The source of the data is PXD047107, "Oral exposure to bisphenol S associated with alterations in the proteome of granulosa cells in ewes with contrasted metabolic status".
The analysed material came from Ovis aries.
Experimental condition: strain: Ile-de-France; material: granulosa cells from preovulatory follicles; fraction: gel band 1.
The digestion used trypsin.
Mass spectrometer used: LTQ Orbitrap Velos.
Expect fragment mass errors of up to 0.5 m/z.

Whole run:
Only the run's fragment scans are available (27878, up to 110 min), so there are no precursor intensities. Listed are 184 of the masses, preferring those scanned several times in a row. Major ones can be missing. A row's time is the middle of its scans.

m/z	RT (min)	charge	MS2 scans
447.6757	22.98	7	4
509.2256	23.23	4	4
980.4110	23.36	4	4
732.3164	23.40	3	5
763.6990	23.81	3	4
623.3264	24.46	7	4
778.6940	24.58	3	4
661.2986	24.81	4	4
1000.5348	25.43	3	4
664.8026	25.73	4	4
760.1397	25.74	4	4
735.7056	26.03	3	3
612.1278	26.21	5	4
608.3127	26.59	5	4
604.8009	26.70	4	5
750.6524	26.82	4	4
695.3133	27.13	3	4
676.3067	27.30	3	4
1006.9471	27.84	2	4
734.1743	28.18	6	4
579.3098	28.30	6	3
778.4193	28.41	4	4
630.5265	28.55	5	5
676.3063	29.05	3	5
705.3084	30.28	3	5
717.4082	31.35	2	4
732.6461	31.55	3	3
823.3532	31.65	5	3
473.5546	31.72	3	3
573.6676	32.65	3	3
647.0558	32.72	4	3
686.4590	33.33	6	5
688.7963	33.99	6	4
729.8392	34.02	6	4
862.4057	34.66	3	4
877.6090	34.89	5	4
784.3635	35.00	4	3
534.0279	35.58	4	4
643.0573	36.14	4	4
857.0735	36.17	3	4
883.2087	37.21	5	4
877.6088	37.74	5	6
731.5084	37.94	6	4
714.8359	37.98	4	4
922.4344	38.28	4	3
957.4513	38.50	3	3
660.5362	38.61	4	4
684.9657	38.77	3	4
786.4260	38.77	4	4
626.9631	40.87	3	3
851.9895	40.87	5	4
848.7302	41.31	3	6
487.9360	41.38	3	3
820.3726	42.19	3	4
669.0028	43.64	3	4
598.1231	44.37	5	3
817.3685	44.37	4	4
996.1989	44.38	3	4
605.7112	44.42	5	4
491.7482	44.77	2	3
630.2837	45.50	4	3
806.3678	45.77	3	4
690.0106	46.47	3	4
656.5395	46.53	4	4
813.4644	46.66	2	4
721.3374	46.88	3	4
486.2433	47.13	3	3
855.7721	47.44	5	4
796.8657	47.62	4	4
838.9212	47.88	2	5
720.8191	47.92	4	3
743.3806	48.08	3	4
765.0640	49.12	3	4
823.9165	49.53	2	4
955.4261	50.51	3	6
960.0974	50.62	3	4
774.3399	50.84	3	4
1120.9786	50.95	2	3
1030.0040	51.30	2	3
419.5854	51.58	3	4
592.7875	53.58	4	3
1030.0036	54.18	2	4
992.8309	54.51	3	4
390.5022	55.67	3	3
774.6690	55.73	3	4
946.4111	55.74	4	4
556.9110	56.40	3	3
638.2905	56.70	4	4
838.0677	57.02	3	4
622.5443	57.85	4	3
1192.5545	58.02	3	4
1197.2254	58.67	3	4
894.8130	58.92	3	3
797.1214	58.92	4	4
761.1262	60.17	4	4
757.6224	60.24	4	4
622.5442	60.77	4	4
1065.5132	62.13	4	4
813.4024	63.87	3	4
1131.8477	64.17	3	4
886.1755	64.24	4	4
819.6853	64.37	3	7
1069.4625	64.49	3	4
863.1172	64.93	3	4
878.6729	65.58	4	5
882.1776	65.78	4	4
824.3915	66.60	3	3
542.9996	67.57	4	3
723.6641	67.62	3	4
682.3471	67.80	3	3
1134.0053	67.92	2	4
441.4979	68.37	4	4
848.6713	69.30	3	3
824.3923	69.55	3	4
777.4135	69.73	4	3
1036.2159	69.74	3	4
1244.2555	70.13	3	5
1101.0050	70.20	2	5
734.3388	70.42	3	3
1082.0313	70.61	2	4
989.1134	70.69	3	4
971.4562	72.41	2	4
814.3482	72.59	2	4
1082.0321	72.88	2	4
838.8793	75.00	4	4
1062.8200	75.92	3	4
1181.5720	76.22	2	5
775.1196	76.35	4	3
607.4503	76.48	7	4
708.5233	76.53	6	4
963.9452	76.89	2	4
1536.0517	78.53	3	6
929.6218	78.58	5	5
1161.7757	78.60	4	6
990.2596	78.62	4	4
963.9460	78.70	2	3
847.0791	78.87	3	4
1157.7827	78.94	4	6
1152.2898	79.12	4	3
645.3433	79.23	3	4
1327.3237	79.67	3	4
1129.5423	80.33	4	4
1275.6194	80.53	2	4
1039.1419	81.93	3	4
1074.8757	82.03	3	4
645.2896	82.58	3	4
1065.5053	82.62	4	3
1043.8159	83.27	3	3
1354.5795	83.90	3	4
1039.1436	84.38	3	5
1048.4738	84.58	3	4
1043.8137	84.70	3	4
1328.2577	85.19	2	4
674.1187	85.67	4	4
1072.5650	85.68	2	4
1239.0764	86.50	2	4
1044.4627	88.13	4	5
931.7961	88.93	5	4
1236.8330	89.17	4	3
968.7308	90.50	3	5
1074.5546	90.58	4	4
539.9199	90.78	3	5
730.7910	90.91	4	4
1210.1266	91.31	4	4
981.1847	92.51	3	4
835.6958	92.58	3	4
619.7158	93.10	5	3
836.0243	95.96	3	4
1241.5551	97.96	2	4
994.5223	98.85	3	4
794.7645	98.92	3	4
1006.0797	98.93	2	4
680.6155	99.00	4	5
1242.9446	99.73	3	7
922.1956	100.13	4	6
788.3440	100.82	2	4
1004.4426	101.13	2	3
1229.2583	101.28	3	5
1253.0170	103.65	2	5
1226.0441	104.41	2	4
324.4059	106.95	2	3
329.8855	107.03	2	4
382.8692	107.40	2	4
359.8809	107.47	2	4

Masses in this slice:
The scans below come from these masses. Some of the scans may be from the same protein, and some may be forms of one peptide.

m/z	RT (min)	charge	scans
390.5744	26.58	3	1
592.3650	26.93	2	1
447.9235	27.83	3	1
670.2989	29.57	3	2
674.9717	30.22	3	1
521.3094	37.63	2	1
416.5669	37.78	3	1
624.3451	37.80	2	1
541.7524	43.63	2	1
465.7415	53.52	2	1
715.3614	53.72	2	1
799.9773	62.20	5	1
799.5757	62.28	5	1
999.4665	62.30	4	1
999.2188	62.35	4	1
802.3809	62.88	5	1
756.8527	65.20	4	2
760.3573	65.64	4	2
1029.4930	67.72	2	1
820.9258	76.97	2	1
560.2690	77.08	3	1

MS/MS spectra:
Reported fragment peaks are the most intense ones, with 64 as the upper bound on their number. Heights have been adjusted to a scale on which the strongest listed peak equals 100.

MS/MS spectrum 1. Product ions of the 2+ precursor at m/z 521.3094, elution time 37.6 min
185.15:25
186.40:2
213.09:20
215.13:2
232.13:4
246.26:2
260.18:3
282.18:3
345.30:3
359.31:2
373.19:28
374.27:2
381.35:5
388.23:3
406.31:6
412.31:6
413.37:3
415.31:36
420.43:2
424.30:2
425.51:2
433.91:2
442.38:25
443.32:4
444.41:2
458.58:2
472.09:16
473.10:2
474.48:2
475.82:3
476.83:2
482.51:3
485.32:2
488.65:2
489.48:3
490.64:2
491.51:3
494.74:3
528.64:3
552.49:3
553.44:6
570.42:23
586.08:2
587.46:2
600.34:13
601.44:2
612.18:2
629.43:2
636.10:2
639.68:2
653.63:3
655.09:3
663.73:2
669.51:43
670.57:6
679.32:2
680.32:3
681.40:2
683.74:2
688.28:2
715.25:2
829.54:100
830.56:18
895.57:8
Leading candidate: VIC[+57.0215]VQPVVK
Certainty: 99%
Not ruled out: n/a
Source protein: Complement component 4 binding protein alpha (C4BPA, A0AC11EDG7)
Peaks accounted for: 246.26 -> y2; 442.38 -> y4; 570.42 -> y5; 669.51 -> y6; 829.54 -> y7; 415.31 -> y7 2+; 472.09 -> y8 2+; 213.09 -> b2; 373.19 -> b3; 600.34 -> b5; 895.57 -> b8; 553.44 -> y5-NH3; 680.32 -> b6-NH3; 185.15 -> a2; 374.27 -> b3 M+1; 443.32 -> y4 M+1; 601.44 -> b5 M+1; 670.57 -> y6 M+1; 681.40 -> b6-NH3 M+1; 830.56 -> y7 M+1

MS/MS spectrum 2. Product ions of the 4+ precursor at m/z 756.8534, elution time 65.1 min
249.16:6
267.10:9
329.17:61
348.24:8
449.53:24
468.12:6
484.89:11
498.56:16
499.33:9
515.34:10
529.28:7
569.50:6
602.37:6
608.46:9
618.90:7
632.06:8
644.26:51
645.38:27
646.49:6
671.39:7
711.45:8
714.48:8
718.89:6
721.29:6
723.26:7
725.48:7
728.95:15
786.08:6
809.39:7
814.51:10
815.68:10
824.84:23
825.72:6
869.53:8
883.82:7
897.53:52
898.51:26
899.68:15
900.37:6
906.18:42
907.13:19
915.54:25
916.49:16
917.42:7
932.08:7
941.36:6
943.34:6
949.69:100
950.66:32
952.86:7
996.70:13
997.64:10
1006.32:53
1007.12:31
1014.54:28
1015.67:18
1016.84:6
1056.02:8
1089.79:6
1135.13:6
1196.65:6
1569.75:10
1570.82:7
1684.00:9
Leading candidate: HEVYDIGTVLSYNC[+57.0215]HFGYKPEADGPR
Certainty: 99%
Not ruled out: n/a
Source protein: Complement component 4 binding protein alpha (C4BPA, A0AC11EDG7)
Peaks accounted for: 329.17 -> y3; 515.34 -> y5; 869.53 -> y8; 1089.79 -> y10; 618.90 -> y11 2+; 824.84 -> y14 2+; 906.18 -> y15 2+; 949.69 -> y16 2+; 1006.32 -> y17 2+; 267.10 -> b2; 529.28 -> b4; 814.51 -> b7; 915.54 -> b8; 1014.54 -> b9; 723.26 -> y7-H2O; 815.68 -> y14-H2O 2+; 249.16 -> b2-H2O; 348.24 -> b3-H2O; 1196.65 -> b11-H2O; 644.26 -> y6 or b5; 897.53 -> b8-H2O or y15-NH3 2+; 916.49 -> b8 M+1; 1015.67 -> b9 M+1

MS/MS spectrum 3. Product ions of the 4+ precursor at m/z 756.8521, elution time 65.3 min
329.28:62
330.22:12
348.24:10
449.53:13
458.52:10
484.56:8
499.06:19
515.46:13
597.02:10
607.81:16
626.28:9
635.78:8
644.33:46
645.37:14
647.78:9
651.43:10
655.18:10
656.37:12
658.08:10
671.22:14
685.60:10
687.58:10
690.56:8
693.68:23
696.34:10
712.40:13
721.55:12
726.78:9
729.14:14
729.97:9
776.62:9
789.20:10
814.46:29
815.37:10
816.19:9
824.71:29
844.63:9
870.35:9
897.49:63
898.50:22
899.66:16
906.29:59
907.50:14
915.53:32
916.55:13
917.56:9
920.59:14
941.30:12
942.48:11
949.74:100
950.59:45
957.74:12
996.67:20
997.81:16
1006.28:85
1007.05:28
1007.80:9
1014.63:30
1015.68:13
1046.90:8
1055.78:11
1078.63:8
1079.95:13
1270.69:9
The same precursor as scan 2 and at about the same time. Shared peaks include scan 2's b8, b9, y3, y5, y14 2+, y15 2+, y16 2+ and y17 2+.
Leading candidate: HEVYDIGTVLSYNC[+57.0215]HFGYKPEADGPR
Certainty: 99%
Not ruled out: n/a
Source protein: Complement component 4 binding protein alpha (C4BPA, A0AC11EDG7)
Peaks accounted for: 329.28 -> y3; 515.46 -> y5; 687.58 -> y12 2+; 824.71 -> y14 2+; 906.29 -> y15 2+; 949.74 -> y16 2+; 1006.28 -> y17 2+; 1055.78 -> y18 2+; 814.46 -> b7; 915.53 -> b8; 458.52 -> b8 2+; 1014.63 -> b9; 1078.63 -> b18 2+; 348.24 -> b3-H2O; 897.49 -> b8-H2O; 626.28 -> b5-H2O or y6-H2O; 644.33 -> y6 or b5; 815.37 -> b7 M+1; 898.50 -> b8-H2O M+1; 916.55 -> b8 M+1; 1015.68 -> b9 M+1

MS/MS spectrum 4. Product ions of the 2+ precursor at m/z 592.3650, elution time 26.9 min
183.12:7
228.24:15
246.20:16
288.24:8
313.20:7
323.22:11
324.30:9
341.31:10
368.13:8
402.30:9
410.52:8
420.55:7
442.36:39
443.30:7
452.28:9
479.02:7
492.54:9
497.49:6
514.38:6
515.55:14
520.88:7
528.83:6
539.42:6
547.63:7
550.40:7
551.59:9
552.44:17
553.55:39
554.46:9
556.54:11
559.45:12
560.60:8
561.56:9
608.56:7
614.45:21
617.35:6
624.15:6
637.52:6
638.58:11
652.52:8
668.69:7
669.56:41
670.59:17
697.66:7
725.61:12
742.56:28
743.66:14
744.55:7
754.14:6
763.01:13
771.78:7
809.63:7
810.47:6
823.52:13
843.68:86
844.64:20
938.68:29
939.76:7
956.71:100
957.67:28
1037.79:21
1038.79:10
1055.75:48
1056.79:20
Compared with scan 1, the neutral mass is about 142.11 Da heavier. Shared peaks include that scan's y2, y4 and y6. Shifted by that mass: that scan's b3 to 515.55 (b4 here), b5 to 742.56 (b6 here), b8 to 1037.79 (b9 here).
Leading candidate: KVIC[+71.0371]VQPVVK
Certainty: 90%
Not ruled out: n/a
Source protein: Complement component 4 binding protein alpha (C4BPA, A0AC11EDG7)
Peaks accounted for: 246.20 -> y2; 442.36 -> y4; 669.56 -> y6; 843.68 -> y7; 956.71 -> y8; 479.02 -> y8 2+; 1055.75 -> y9; 228.24 -> b2; 341.31 -> b3; 515.55 -> b4; 614.45 -> b5; 742.56 -> b6; 938.68 -> b8; 1037.79 -> b9; 552.44 -> y5-H2O; 652.52 -> y6-NH3; 497.49 -> b4-H2O; 725.61 -> b6-NH3; 443.30 -> y4 M+1; 670.59 -> y6 M+1; 743.66 -> b6 M+1; 844.64 -> y7 M+1; 939.76 -> b8 M+1; 957.67 -> y8 M+1; 1038.79 -> b9 M+1; 1056.79 -> y9 M+1

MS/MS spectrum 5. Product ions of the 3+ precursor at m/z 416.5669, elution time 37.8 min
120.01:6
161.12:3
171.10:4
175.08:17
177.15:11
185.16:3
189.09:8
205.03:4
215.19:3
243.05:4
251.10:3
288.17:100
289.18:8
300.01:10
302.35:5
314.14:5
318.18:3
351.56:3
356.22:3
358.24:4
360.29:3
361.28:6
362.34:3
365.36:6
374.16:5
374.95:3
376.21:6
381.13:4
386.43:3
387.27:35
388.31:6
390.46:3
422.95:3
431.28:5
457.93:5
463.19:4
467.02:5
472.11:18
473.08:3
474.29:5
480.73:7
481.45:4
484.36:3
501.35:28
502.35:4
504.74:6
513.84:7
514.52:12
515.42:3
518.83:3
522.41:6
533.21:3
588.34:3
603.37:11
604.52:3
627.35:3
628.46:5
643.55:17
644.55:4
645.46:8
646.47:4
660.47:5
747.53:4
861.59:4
Leading candidate: GFRLEGSNVIR
Certainty: 99%
Not ruled out: n/a
Source protein: Complement component 4 binding protein alpha (C4BPA, A0AC11EDG7)
Peaks accounted for: 175.08 -> y1; 288.17 -> y2; 387.27 -> y3; 501.35 -> y4; 588.34 -> y5; 645.46 -> y6; 522.41 -> y9 2+; 205.03 -> b2; 361.28 -> b3; 474.29 -> b4; 603.37 -> b5; 660.47 -> b6; 747.53 -> b7; 861.59 -> b8; 177.15 -> a2; 120.01 -> imm(F); 388.31 -> y3 M+1; 502.35 -> y4 M+1; 604.52 -> b5 M+1; 646.47 -> y6 M+1

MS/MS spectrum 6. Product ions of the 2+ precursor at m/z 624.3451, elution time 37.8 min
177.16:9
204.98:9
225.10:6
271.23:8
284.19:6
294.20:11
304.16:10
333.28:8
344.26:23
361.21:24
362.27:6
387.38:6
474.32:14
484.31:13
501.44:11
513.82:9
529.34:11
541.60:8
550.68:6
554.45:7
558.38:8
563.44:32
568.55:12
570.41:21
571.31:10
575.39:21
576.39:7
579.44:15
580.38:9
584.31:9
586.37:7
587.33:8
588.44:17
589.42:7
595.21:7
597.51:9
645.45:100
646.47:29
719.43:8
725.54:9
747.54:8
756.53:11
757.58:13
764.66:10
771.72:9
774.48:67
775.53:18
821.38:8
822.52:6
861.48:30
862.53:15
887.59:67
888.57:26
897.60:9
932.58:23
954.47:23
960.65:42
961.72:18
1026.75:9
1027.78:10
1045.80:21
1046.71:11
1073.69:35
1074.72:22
Same neutral mass as scan 5, in a different charge state and at about the same time. Recurring here: that scan's b3, b4, b7, b8, y3, y4, y5 and y6.
Leading candidate: GFRLEGSNVIR
Certainty: 99%
Not ruled out: n/a
Source protein: Complement component 4 binding protein alpha (C4BPA, A0AC11EDG7)
Peaks accounted for: 387.38 -> y3; 501.44 -> y4; 588.44 -> y5; 645.45 -> y6; 774.48 -> y7; 887.59 -> y8; 361.21 -> b3; 474.32 -> b4; 747.54 -> b7; 861.48 -> b8; 960.65 -> b9; 1073.69 -> b10; 271.23 -> y2-NH3; 484.31 -> y4-NH3; 570.41 -> y5-H2O; 344.26 -> b3-NH3; 586.37 -> b5-NH3; 177.16 -> a2; 333.28 -> a3; 575.39 -> a5; 719.43 -> a7; 932.58 -> a9; 362.27 -> b3 M+1; 571.31 -> y5-H2O M+1; 589.42 -> y5 M+1; 646.47 -> y6 M+1; 775.53 -> y7 M+1; 862.53 -> b8 M+1; 888.57 -> y8 M+1; 961.72 -> b9 M+1; 1074.72 -> b10 M+1

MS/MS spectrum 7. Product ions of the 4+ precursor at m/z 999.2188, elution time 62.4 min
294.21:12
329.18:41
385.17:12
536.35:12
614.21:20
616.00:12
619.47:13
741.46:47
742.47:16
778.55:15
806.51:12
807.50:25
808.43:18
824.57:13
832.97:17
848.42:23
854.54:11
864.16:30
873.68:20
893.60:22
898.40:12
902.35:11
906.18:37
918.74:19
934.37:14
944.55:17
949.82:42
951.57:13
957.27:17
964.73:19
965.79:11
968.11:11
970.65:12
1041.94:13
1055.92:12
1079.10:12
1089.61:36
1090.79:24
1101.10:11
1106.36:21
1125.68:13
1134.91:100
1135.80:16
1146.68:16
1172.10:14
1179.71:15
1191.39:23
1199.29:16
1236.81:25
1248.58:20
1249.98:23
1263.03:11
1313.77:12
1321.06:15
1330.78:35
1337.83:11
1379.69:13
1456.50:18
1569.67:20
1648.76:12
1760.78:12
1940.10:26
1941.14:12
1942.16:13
Against scan 2, this peptide measures about 969.46 Da heavier. Recurring here: scan 2's y3, y10, y15 2+ and y16 2+.
Leading candidate: YGYQTQTKHEVYDIGTVLSYNC[+57.0215]HFGYKPEADGPR
Certainty: 90%
Not ruled out: n/a
Source protein: Complement component 4 binding protein alpha (C4BPA, A0AC11EDG7)
Peaks accounted for: 329.18 -> y3; 1089.61 -> y10; 906.18 -> y15 2+; 949.82 -> y16 2+; 1055.92 -> y18 2+; 1106.36 -> y19 2+; 1134.91 -> y20 2+; 1191.39 -> y21 2+; 1248.58 -> y22 2+; 832.97 -> y22 3+; 970.65 -> b8; 807.50 -> b13 2+; 864.16 -> b14 2+; 1125.68 -> y20-H2O 2+; 741.46 -> y7 or b6; 824.57 -> y14 2+ or b7-H2O; 1236.81 -> y11 or b10; 1379.69 -> b23 2+ or y24 2+; 1090.79 -> y10 M+1

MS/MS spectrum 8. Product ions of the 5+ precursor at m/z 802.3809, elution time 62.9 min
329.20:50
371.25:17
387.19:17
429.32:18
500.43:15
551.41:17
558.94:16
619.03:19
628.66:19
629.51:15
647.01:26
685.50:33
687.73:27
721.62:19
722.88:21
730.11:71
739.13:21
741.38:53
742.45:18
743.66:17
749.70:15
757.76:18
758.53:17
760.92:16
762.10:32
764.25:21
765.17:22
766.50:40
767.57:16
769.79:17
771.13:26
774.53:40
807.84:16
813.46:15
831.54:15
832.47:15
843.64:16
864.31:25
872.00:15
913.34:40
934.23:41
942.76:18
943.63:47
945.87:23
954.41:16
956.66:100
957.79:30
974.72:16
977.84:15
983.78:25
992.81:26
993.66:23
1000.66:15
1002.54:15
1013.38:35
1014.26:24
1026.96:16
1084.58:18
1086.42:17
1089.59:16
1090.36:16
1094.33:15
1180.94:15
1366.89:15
Leading candidate: YGYQTQTKHEVYDIGTVLSYNC[+71.0371]HFGYKPEADGPR
Certainty: 35%
Not ruled out: something else [65%]
Source protein: Complement component 4 binding protein alpha (C4BPA, A0AC11EDG7), if the peptide is right
Peaks accounted for: 329.20 -> y3; 1089.59 -> y10; 774.53 -> y13 2+; 956.66 -> y16 2+; 1013.38 -> y17 2+; 371.25 -> y7 2+ or b6 2+; 619.03 -> b10 2+ or y11 2+; 741.38 -> y7 or b6; 831.54 -> y14 2+ or y22-H2O 3+; 992.81 -> b17 2+ or b25 3+

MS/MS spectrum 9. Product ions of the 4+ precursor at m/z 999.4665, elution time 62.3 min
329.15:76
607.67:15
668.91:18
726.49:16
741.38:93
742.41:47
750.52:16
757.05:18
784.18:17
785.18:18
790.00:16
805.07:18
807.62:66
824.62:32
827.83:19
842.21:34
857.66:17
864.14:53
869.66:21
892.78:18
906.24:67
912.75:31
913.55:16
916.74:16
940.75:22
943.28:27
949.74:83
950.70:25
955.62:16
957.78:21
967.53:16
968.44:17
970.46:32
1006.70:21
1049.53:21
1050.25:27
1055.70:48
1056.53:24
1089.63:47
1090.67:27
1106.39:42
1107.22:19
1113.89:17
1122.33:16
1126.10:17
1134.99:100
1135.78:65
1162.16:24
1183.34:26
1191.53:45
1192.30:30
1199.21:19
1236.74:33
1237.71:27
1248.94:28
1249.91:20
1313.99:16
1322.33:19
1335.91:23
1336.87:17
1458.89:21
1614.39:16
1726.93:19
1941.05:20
Compared with scan 7, the neutral mass is about 0.99 Da heavier. The peaks in common include that scan's b14 2+, y3, y10, y18 2+, y19 2+, y20 2+, y21 2+ and y22 2+.
Leading candidate: YGYQTQTKHEVYDIGTVLSYN[+0.9840]C[+57.0215]HFGYKPEADGPR
Certainty: 85%
Not ruled out: something else [15%]
Source protein: Complement component 4 binding protein alpha (C4BPA, A0AC11EDG7)
Peaks accounted for: 329.15 -> y3; 869.66 -> y8; 1089.63 -> y10; 1236.74 -> y11; 1006.70 -> y17 2+; 1055.70 -> y18 2+; 1106.39 -> y19 2+; 1134.99 -> y20 2+; 1191.53 -> y21 2+; 1248.94 -> y22 2+; 1162.16 -> y30 3+; 842.21 -> b7; 970.46 -> b8; 1335.91 -> b11; 807.62 -> b13 2+; 1726.93 -> b14; 864.14 -> b14 2+; 892.78 -> b15 2+; 943.28 -> b16 2+; 1126.10 -> y20-H2O 2+; 741.38 -> y7 or b6; 1090.67 -> y10 M+1; 1237.71 -> y11 M+1; 1336.87 -> b11 M+1

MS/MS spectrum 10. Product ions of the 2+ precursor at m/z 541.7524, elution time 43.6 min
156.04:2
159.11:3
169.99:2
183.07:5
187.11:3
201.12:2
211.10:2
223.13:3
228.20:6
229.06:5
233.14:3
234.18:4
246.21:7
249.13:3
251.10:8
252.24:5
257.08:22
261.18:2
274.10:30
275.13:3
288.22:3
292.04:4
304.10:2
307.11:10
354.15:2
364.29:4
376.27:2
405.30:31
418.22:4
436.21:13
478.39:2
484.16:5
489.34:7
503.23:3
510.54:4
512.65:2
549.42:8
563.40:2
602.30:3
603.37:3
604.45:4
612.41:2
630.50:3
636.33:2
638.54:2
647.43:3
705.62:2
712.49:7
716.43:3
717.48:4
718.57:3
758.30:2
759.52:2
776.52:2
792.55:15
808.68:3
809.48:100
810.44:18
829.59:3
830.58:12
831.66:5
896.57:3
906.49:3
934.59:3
Leading candidate: WSPYIEC[+57.0215]K
Certainty: 99%
Not ruled out: n/a
Source protein: Complement component 4 binding protein alpha (C4BPA, A0AC11EDG7)
Peaks accounted for: 307.11 -> y2; 436.21 -> y3; 549.42 -> y4; 712.49 -> y5; 809.48 -> y6; 405.30 -> y6 2+; 896.57 -> y7; 274.10 -> b2; 647.43 -> b5; 776.52 -> b6; 418.22 -> y3-H2O; 792.55 -> y6-NH3; 257.08 -> b2-NH3; 758.30 -> b6-H2O; 246.21 -> a2; 810.44 -> y6 M+1

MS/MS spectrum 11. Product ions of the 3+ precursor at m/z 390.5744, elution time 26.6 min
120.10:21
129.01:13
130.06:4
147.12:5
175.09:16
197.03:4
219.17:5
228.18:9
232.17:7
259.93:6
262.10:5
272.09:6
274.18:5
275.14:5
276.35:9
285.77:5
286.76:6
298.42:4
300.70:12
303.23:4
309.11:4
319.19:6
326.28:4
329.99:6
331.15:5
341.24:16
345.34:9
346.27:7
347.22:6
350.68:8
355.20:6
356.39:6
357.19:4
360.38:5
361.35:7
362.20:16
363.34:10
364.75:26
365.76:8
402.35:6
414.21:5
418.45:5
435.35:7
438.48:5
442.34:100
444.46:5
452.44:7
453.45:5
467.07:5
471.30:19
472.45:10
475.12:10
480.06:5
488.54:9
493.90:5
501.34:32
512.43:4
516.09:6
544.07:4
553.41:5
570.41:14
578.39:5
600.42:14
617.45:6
Relative to scan 4, the neutral mass is about 14.01 Da lighter. Shared peaks include that scan's b2, b3 and y4. Shifted by that mass: scan 4's b4 to 501.34, b5 to 600.42.
Leading candidate: KVIC[+57.0215]VQPVVK
Certainty: 99%
Not ruled out: n/a
Source protein: Complement component 4 binding protein alpha (C4BPA, A0AC11EDG7)
Peaks accounted for: 147.12 -> y1; 345.34 -> y3; 442.34 -> y4; 570.41 -> y5; 285.77 -> y5 2+; 228.18 -> b2; 341.24 -> b3; 501.34 -> b4; 600.42 -> b5; 300.70 -> b5 2+; 364.75 -> b6 2+

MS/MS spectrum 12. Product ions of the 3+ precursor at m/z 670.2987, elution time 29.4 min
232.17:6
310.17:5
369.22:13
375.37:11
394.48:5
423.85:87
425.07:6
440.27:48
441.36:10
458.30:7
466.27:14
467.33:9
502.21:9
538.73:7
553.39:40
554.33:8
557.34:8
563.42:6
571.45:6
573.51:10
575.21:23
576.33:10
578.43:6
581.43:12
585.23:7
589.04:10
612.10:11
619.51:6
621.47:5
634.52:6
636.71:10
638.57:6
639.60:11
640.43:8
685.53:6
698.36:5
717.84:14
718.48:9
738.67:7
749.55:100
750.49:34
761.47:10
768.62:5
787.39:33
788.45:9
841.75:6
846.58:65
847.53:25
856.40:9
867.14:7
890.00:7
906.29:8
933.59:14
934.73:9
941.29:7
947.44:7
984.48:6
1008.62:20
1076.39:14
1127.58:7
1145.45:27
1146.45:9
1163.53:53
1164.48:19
Leading candidate: TPEC[+57.0215]SPDC[+57.0215]ESPPVIAHGR
Certainty: 99%
Not ruled out: n/a
Source protein: Complement component 4 binding protein alpha (C4BPA, A0AC11EDG7)
Peaks accounted for: 232.17 -> y2; 369.22 -> y3; 440.27 -> y4; 553.39 -> y5; 749.55 -> y7; 375.37 -> y7 2+; 846.58 -> y8; 423.85 -> y8 2+; 933.59 -> y9; 612.10 -> y11 2+; 717.84 -> y13 2+; 761.47 -> y14 2+; 636.71 -> y17 3+; 575.21 -> b5; 787.39 -> b7; 947.44 -> b8; 1076.39 -> b9; 538.73 -> b9 2+; 1163.53 -> b10; 634.52 -> y6-H2O; 458.30 -> y9-H2O 2+; 310.17 -> b3-H2O; 557.34 -> b5-H2O; 1145.45 -> b10-H2O; 573.51 -> b10-H2O 2+; 441.36 -> y4 M+1; 554.33 -> y5 M+1; 576.33 -> b5 M+1; 750.49 -> y7 M+1; 788.45 -> b7 M+1; 847.53 -> y8 M+1; 934.73 -> y9 M+1; 1146.45 -> b10-H2O M+1; 1164.48 -> b10 M+1

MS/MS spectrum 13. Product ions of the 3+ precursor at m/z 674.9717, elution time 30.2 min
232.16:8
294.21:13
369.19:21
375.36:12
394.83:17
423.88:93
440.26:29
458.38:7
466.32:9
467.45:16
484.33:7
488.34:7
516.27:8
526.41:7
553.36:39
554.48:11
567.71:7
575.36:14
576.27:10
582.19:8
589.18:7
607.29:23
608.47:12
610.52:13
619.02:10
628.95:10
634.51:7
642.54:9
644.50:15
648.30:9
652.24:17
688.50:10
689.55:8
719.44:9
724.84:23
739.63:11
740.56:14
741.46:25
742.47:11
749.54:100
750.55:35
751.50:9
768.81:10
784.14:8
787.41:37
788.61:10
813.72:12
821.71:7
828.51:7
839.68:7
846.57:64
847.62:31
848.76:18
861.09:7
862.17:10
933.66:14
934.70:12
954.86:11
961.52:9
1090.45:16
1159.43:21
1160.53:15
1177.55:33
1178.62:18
Relative to scan 12, this peptide measures about 14.02 Da heavier. Recurring here: that scan's y3, y4, y5, y7, y7 2+, y8, y8 2+ and y9. Moved by the same mass, divided by the ion's charge: scan 12's b9 to 1090.45, b10 to 1177.55, y11 2+ to 619.02, y13 2+ to 724.84, y14 2+ to 768.81.
Leading candidate: TPEC[+57.0215]SPDC[+71.0371]ESPPVIAHGR
Certainty: 70%
Not ruled out: something else [30%]
Source protein: Complement component 4 binding protein alpha (C4BPA, A0AC11EDG7), if the peptide is right
Peaks accounted for: 232.16 -> y2; 369.19 -> y3; 440.26 -> y4; 553.36 -> y5; 652.24 -> y6; 749.54 -> y7; 375.36 -> y7 2+; 846.57 -> y8; 423.88 -> y8 2+; 933.66 -> y9; 467.45 -> y9 2+; 619.02 -> y11 2+; 724.84 -> y13 2+; 768.81 -> y14 2+; 488.34 -> b4; 575.36 -> b5; 787.41 -> b7; 1090.45 -> b9; 1177.55 -> b10; 589.18 -> b10 2+; 634.51 -> y6-H2O; 458.38 -> y9-H2O 2+; 839.68 -> y15-H2O 2+; 1159.43 -> b10-H2O; 628.95 -> b11-H2O 2+; 961.52 -> y17 2+ or b8; 554.48 -> y5 M+1; 750.55 -> y7 M+1; 788.61 -> b7 M+1; 847.62 -> y8 M+1; 1160.53 -> b10-H2O M+1; 1178.62 -> b10 M+1

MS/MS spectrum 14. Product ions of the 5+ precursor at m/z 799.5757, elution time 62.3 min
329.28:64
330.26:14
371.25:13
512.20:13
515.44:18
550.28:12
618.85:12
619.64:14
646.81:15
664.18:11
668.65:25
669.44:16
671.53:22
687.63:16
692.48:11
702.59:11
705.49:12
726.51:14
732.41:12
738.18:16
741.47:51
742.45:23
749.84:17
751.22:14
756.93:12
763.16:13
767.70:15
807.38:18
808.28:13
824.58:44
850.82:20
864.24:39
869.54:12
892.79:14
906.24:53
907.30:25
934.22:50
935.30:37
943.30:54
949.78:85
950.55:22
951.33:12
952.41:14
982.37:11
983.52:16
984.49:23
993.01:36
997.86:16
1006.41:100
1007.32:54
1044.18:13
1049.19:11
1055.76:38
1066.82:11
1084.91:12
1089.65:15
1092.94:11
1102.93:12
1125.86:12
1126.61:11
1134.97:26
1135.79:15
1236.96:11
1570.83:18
The same neutral mass as scan 7, at another charge and at about the same time. The peaks in common include scan 7's b13 2+, b14 2+, y3, y10, y15 2+, y16 2+, y18 2+ and y20 2+.
Leading candidate: YGYQTQTKHEVYDIGTVLSYNC[+57.0215]HFGYKPEADGPR
Certainty: 99%
Not ruled out: n/a
Source protein: Complement component 4 binding protein alpha (C4BPA, A0AC11EDG7)
Peaks accounted for: 329.28 -> y3; 515.44 -> y5; 869.54 -> y8; 1089.65 -> y10; 687.63 -> y12 2+; 767.70 -> y13 2+; 906.24 -> y15 2+; 949.78 -> y16 2+; 1006.41 -> y17 2+; 1055.76 -> y18 2+; 1134.97 -> y20 2+; 756.93 -> y20 3+; 512.20 -> b4; 668.65 -> b11 2+; 807.38 -> b13 2+; 864.24 -> b14 2+; 892.79 -> b15 2+; 943.30 -> b16 2+; 1049.19 -> b18 2+; 1092.94 -> b19 2+; 1125.86 -> y20-H2O 2+; 371.25 -> y7 2+ or b6 2+; 618.85 -> b10 2+ or y11 2+; 741.47 -> y7 or b6; 824.58 -> y14 2+ or b7-H2O

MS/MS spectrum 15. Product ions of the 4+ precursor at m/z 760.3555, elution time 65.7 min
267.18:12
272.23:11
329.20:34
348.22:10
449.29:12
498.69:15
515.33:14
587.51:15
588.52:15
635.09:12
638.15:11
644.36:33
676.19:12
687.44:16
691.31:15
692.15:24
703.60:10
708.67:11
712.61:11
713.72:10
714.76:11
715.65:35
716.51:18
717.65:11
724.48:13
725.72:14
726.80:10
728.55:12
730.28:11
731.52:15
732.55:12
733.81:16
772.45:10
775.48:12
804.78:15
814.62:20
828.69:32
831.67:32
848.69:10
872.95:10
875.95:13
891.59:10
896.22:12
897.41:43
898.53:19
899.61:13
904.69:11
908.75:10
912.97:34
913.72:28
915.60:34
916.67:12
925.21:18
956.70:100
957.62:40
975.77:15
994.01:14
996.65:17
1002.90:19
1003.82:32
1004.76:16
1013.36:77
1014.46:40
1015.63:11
Against scan 2, this peptide measures about 14.01 Da heavier. Shared peaks include scan 2's b2, b7, b8, y3 and y5. Moved by the same mass, divided by the ion's charge: that scan's y14 2+ to 831.67, y15 2+ to 912.97, y16 2+ to 956.70, y17 2+ to 1013.36.
Leading candidate: HEVYDIGTVLSYNC[+71.0371]HFGYKPEADGPR
Certainty: 70%
Not ruled out: something else [30%]
Source protein: Complement component 4 binding protein alpha (C4BPA, A0AC11EDG7), if the peptide is right
Peaks accounted for: 272.23 -> y2; 329.20 -> y3; 515.33 -> y5; 831.67 -> y14 2+; 912.97 -> y15 2+; 956.70 -> y16 2+; 1013.36 -> y17 2+; 267.18 -> b2; 814.62 -> b7; 915.60 -> b8; 975.77 -> b16 2+; 1003.82 -> b17 2+; 348.22 -> b3-H2O; 897.41 -> b8-H2O; 644.36 -> y6 or b5; 898.53 -> b8-H2O M+1; 916.67 -> b8 M+1

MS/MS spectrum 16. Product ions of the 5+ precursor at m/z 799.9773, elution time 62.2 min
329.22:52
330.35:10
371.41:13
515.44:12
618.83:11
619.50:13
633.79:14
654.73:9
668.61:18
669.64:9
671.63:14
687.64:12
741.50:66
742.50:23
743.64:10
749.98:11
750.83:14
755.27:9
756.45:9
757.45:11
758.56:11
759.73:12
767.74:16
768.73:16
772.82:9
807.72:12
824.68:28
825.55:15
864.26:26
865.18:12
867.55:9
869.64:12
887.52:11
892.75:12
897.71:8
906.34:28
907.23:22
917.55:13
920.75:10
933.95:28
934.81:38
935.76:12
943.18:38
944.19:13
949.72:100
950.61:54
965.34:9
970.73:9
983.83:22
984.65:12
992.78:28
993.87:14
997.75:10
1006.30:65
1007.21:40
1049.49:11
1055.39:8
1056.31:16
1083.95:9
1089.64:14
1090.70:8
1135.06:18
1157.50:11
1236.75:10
Leading candidate: YGYQTQTKHEVYDIGTVLSYNC[+57.0215]HFGYKPEADGPR isolated at M+2
Certainty: 55%
Not ruled out: YGYQTQTKHEVYDIGTVLSYN[+0.9840]C[+57.0215]HFGYKPEADGPR isolated at M+1 [35%]
Source protein: Complement component 4 binding protein alpha (C4BPA, A0AC11EDG7)
Fragments explained for the leading candidate: 329.22 -> y3; 515.44 -> y5; 741.50 -> y7; 869.64 -> y8; 1089.64 -> y10; 687.64 -> y12 2+; 949.72 -> y16 2+; 1006.30 -> y17 2+; 970.73 -> b8; 668.61 -> b11 2+; 749.98 -> b12 2+; 807.72 -> b13 2+; 864.26 -> b14 2+; 892.75 -> b15 2+; 943.18 -> b16 2+; 992.78 -> b17 2+; 1049.49 -> b18 2+; 371.41 -> y7 2+ or b6 2+; 618.83 -> b10 2+ or y11 2+; 1236.75 -> y11 or b10; 742.50 -> y7 M+1; 1090.70 -> y10 M+1

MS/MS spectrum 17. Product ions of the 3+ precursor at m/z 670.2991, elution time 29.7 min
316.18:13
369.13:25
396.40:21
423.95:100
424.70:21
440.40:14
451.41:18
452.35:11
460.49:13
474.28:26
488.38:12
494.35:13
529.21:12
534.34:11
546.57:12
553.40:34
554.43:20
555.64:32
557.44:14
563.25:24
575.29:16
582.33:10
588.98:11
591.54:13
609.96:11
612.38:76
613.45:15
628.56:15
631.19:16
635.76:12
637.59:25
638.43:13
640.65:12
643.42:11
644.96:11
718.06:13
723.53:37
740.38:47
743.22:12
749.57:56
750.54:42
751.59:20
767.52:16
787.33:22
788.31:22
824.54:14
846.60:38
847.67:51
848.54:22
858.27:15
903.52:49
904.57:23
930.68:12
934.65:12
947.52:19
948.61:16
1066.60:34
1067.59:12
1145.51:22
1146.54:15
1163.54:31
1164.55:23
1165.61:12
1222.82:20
The same precursor as scan 12 and at about the same time. Shared peaks include that scan's b10, y3, y4, y5, y7, y8, y8 2+ and y13 2+.
Leading candidate: TPEC[+57.0215]SPDC[+57.0215]ESPPVIAHGR
Certainty: 99%
Not ruled out: n/a
Source protein: Complement component 4 binding protein alpha (C4BPA, A0AC11EDG7)
Peaks accounted for: 369.13 -> y3; 440.40 -> y4; 553.40 -> y5; 749.57 -> y7; 846.60 -> y8; 423.95 -> y8 2+; 1222.82 -> y11; 718.06 -> y13 2+; 488.38 -> b4; 575.29 -> b5; 787.33 -> b7; 947.52 -> b8; 1163.54 -> b10; 582.33 -> b10 2+; 1145.51 -> b10-H2O; 1146.54 -> b10-H2O M+1; 1164.55 -> b10 M+1

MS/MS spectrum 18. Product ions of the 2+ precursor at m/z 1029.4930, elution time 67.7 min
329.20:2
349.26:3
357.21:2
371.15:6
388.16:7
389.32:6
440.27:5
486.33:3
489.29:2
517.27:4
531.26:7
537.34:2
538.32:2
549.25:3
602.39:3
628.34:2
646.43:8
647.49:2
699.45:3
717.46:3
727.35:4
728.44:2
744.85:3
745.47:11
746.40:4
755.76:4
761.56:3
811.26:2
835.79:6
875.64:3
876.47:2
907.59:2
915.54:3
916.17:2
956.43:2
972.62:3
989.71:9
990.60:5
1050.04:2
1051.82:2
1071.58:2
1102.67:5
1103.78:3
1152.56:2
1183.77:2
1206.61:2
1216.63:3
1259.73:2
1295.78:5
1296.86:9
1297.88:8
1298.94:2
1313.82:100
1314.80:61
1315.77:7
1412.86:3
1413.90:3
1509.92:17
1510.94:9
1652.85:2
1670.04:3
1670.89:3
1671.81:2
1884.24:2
Leading candidate: EVC[+57.0215]C[+57.0215]PVPNLNNDGSITLR
Certainty: 99%
Not ruled out: n/a
Source protein: Complement component 4 binding protein alpha (C4BPA, A0AC11EDG7)
Peaks accounted for: 761.56 -> y7; 875.64 -> y8; 989.71 -> y9; 1102.67 -> y10; 1216.63 -> y11; 1313.82 -> y12; 1509.92 -> y14; 755.76 -> y14 2+; 1670.04 -> y15; 835.79 -> y15 2+; 915.54 -> y16 2+; 549.25 -> b4; 745.47 -> b6; 1183.77 -> b10; 972.62 -> y9-NH3; 1295.78 -> y12-H2O; 1296.86 -> y12-NH3; 371.15 -> b3-H2O; 531.26 -> b4-H2O; 628.34 -> b5-H2O; 727.35 -> b6-H2O; 717.46 -> a6; 746.40 -> b6 M+1; 990.60 -> y9 M+1; 1103.78 -> y10 M+1; 1297.88 -> y12-NH3 M+1; 1314.80 -> y12 M+1; 1510.94 -> y14 M+1; 1670.89 -> y15 M+1

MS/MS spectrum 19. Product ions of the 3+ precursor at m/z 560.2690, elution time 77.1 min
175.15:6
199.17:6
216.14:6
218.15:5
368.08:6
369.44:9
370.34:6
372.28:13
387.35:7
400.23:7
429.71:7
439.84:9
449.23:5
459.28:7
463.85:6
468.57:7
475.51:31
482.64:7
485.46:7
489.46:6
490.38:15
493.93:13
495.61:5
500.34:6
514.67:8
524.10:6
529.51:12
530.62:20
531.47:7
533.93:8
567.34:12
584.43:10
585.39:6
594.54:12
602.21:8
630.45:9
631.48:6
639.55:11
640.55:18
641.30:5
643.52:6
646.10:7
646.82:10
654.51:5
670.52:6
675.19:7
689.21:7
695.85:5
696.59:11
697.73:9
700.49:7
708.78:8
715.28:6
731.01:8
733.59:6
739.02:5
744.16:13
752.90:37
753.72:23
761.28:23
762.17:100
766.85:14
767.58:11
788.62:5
Leading candidate: not identified

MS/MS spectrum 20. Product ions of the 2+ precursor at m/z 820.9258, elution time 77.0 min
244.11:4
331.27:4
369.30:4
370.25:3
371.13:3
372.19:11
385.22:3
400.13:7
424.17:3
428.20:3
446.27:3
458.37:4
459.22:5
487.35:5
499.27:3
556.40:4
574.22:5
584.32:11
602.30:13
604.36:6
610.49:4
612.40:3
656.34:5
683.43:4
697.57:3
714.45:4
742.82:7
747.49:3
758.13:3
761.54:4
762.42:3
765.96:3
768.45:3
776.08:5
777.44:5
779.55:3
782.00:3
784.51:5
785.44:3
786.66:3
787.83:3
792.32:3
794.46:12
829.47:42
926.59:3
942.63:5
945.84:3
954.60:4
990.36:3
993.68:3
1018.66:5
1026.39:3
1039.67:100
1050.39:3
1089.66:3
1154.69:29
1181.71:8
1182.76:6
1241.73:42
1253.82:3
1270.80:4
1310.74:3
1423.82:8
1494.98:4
Leading candidate: GVGWSDPLPQC[+57.0215]LIAK
Certainty: 99%
Not ruled out: n/a
Source protein: Complement component 4 binding protein alpha (C4BPA, A0AC11EDG7)
Peaks accounted for: 331.27 -> y3; 604.36 -> y5; 829.47 -> y7; 942.63 -> y8; 1039.67 -> y9; 1154.69 -> y10; 1241.73 -> y11; 400.13 -> b4; 487.35 -> b5; 602.30 -> b6; 1310.74 -> b12; 1423.82 -> b13; 584.32 -> b6-H2O; 794.46 -> b8-H2O; 372.19 -> a4; 459.22 -> a5; 784.51 -> a8

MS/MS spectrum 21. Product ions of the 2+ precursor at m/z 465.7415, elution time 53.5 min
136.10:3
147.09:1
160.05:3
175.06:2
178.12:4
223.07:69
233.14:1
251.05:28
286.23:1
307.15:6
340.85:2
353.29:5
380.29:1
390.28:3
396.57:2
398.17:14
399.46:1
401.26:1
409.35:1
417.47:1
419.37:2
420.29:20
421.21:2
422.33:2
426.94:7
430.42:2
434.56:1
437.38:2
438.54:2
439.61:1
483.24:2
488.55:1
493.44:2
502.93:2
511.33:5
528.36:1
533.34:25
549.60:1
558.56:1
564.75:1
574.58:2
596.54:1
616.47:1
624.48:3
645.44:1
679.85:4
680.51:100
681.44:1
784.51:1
Leading candidate: SYFLIC[+57.0215]K
Certainty: 99%
Not ruled out: n/a
Source protein: Complement component 4 binding protein alpha (C4BPA, A0AC11EDG7)
Peaks accounted for: 307.15 -> y2; 420.29 -> y3; 533.34 -> y4; 680.51 -> y5; 251.05 -> b2; 398.17 -> b3; 511.33 -> b4; 624.48 -> b5; 223.07 -> a2; 136.10 -> imm(Y); 421.21 -> y3 M+1; 681.44 -> y5 M+1

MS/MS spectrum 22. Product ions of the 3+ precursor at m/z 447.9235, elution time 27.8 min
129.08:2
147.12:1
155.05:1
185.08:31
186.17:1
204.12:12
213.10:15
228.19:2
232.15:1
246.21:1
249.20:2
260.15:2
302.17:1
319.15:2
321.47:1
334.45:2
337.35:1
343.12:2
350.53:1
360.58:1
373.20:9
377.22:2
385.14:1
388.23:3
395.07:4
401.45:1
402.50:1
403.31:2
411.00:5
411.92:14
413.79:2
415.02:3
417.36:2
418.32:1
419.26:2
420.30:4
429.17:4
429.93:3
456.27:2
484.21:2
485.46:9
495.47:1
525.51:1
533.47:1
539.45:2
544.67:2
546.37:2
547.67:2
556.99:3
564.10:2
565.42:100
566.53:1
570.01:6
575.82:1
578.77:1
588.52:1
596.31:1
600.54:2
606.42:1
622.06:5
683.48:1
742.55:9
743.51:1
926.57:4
Against scan 1, the neutral mass is about 300.14 Da heavier. The peaks in common include scan 1's b2 and b3. Moved by the same mass, divided by the ion's charge: scan 1's y2 to 546.37 (y5 here), y4 to 742.55 (y7 here), y7 2+ to 565.42 (y10 2+ here), y8 2+ to 622.06 (y11 2+ here).
Leading candidate: VIC[+57.0215]VQPVVKDGK
Certainty: 99%
Not ruled out: n/a
Source protein: Complement component 4 binding protein alpha (C4BPA, A0AC11EDG7)
Peaks accounted for: 204.12 -> y2; 319.15 -> y3; 546.37 -> y5; 742.55 -> y7; 485.46 -> y9 2+; 565.42 -> y10 2+; 622.06 -> y11 2+; 415.02 -> y11 3+; 213.10 -> b2; 373.20 -> b3; 570.01 -> b10 2+; 429.17 -> y4-H2O; 185.08 -> a2; 743.51 -> y7 M+1

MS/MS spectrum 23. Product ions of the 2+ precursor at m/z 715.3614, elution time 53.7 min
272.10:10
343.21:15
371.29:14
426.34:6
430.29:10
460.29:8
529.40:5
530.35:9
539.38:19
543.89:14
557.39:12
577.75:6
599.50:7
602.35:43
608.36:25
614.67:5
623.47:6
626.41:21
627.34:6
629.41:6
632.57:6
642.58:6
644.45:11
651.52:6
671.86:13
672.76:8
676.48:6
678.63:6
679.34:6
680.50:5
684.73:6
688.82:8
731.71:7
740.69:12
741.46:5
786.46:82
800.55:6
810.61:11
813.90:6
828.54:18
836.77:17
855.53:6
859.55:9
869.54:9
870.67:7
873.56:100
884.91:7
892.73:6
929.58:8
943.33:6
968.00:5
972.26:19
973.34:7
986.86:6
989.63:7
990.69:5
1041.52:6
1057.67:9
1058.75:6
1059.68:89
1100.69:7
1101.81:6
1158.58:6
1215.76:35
Leading candidate: TIGVWSPSPPSC[+71.0371]K
Certainty: 70%
Not ruled out: something else [30%]
Source protein: Complement component 4 binding protein alpha (C4BPA, A0AC11EDG7), if the peptide is right
Peaks accounted for: 602.35 -> y5; 786.46 -> y7; 873.56 -> y8; 1059.68 -> y9; 530.35 -> y9 2+; 1158.58 -> y10; 1215.76 -> y11; 608.36 -> y11 2+; 272.10 -> b3; 371.29 -> b4; 557.39 -> b5; 644.45 -> b6; 741.46 -> b7; 828.54 -> b8; 855.53 -> y8-H2O; 1041.52 -> y9-H2O; 539.38 -> b5-H2O; 626.41 -> b6-H2O; 529.40 -> a5; 800.55 -> a8; 627.34 -> b6-H2O M+1

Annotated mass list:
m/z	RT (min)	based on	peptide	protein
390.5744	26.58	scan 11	KVIC[+57.0215]VQPVVK	C4BPA
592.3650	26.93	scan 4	KVIC[+71.0371]VQPVVK	C4BPA
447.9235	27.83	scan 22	VIC[+57.0215]VQPVVKDGK	C4BPA
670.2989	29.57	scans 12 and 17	TPEC[+57.0215]SPDC[+57.0215]ESPPVIAHGR	C4BPA
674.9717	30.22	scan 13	TPEC[+57.0215]SPDC[+71.0371]ESPPVIAHGR (uncertain)	C4BPA, if the peptide is right
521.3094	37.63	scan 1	VIC[+57.0215]VQPVVK	C4BPA
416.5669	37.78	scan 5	GFRLEGSNVIR	C4BPA
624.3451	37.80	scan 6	GFRLEGSNVIR	C4BPA
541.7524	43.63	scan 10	WSPYIEC[+57.0215]K	C4BPA
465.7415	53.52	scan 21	SYFLIC[+57.0215]K	C4BPA
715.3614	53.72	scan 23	TIGVWSPSPPSC[+71.0371]K (uncertain)	C4BPA, if the peptide is right
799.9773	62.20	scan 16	YGYQTQTKHEVYDIGTVLSYNC[+57.0215]HFGYKPEADGPR isolated at M+2 (uncertain)	C4BPA
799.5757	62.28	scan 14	YGYQTQTKHEVYDIGTVLSYNC[+57.0215]HFGYKPEADGPR	C4BPA
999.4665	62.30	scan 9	YGYQTQTKHEVYDIGTVLSYN[+0.9840]C[+57.0215]HFGYKPEADGPR	C4BPA
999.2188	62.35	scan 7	YGYQTQTKHEVYDIGTVLSYNC[+57.0215]HFGYKPEADGPR	C4BPA
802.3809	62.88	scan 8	YGYQTQTKHEVYDIGTVLSYNC[+71.0371]HFGYKPEADGPR (only a guess)	C4BPA, if the peptide is right
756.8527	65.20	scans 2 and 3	HEVYDIGTVLSYNC[+57.0215]HFGYKPEADGPR	C4BPA
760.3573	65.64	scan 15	HEVYDIGTVLSYNC[+71.0371]HFGYKPEADGPR (uncertain)	C4BPA, if the peptide is right
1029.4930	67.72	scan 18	EVC[+57.0215]C[+57.0215]PVPNLNNDGSITLR	C4BPA
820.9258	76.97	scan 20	GVGWSDPLPQC[+57.0215]LIAK	C4BPA
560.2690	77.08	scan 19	unknown	-

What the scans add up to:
- Scans 1, 2, 3, 4, 5, 6, 7, 9, 10, 11, 12, 14, 16, 17, 18, 20, 21 and 22: 11 peptides of Complement component 4 binding protein alpha (C4BPA, A0AC11EDG7). These scans cover residues 108-114, 177-191, 254-266, 288-298, 331-364, 374-399 and 440-457 of its 617 residues. Scans 8, 13, 15 and 23 may belong here too.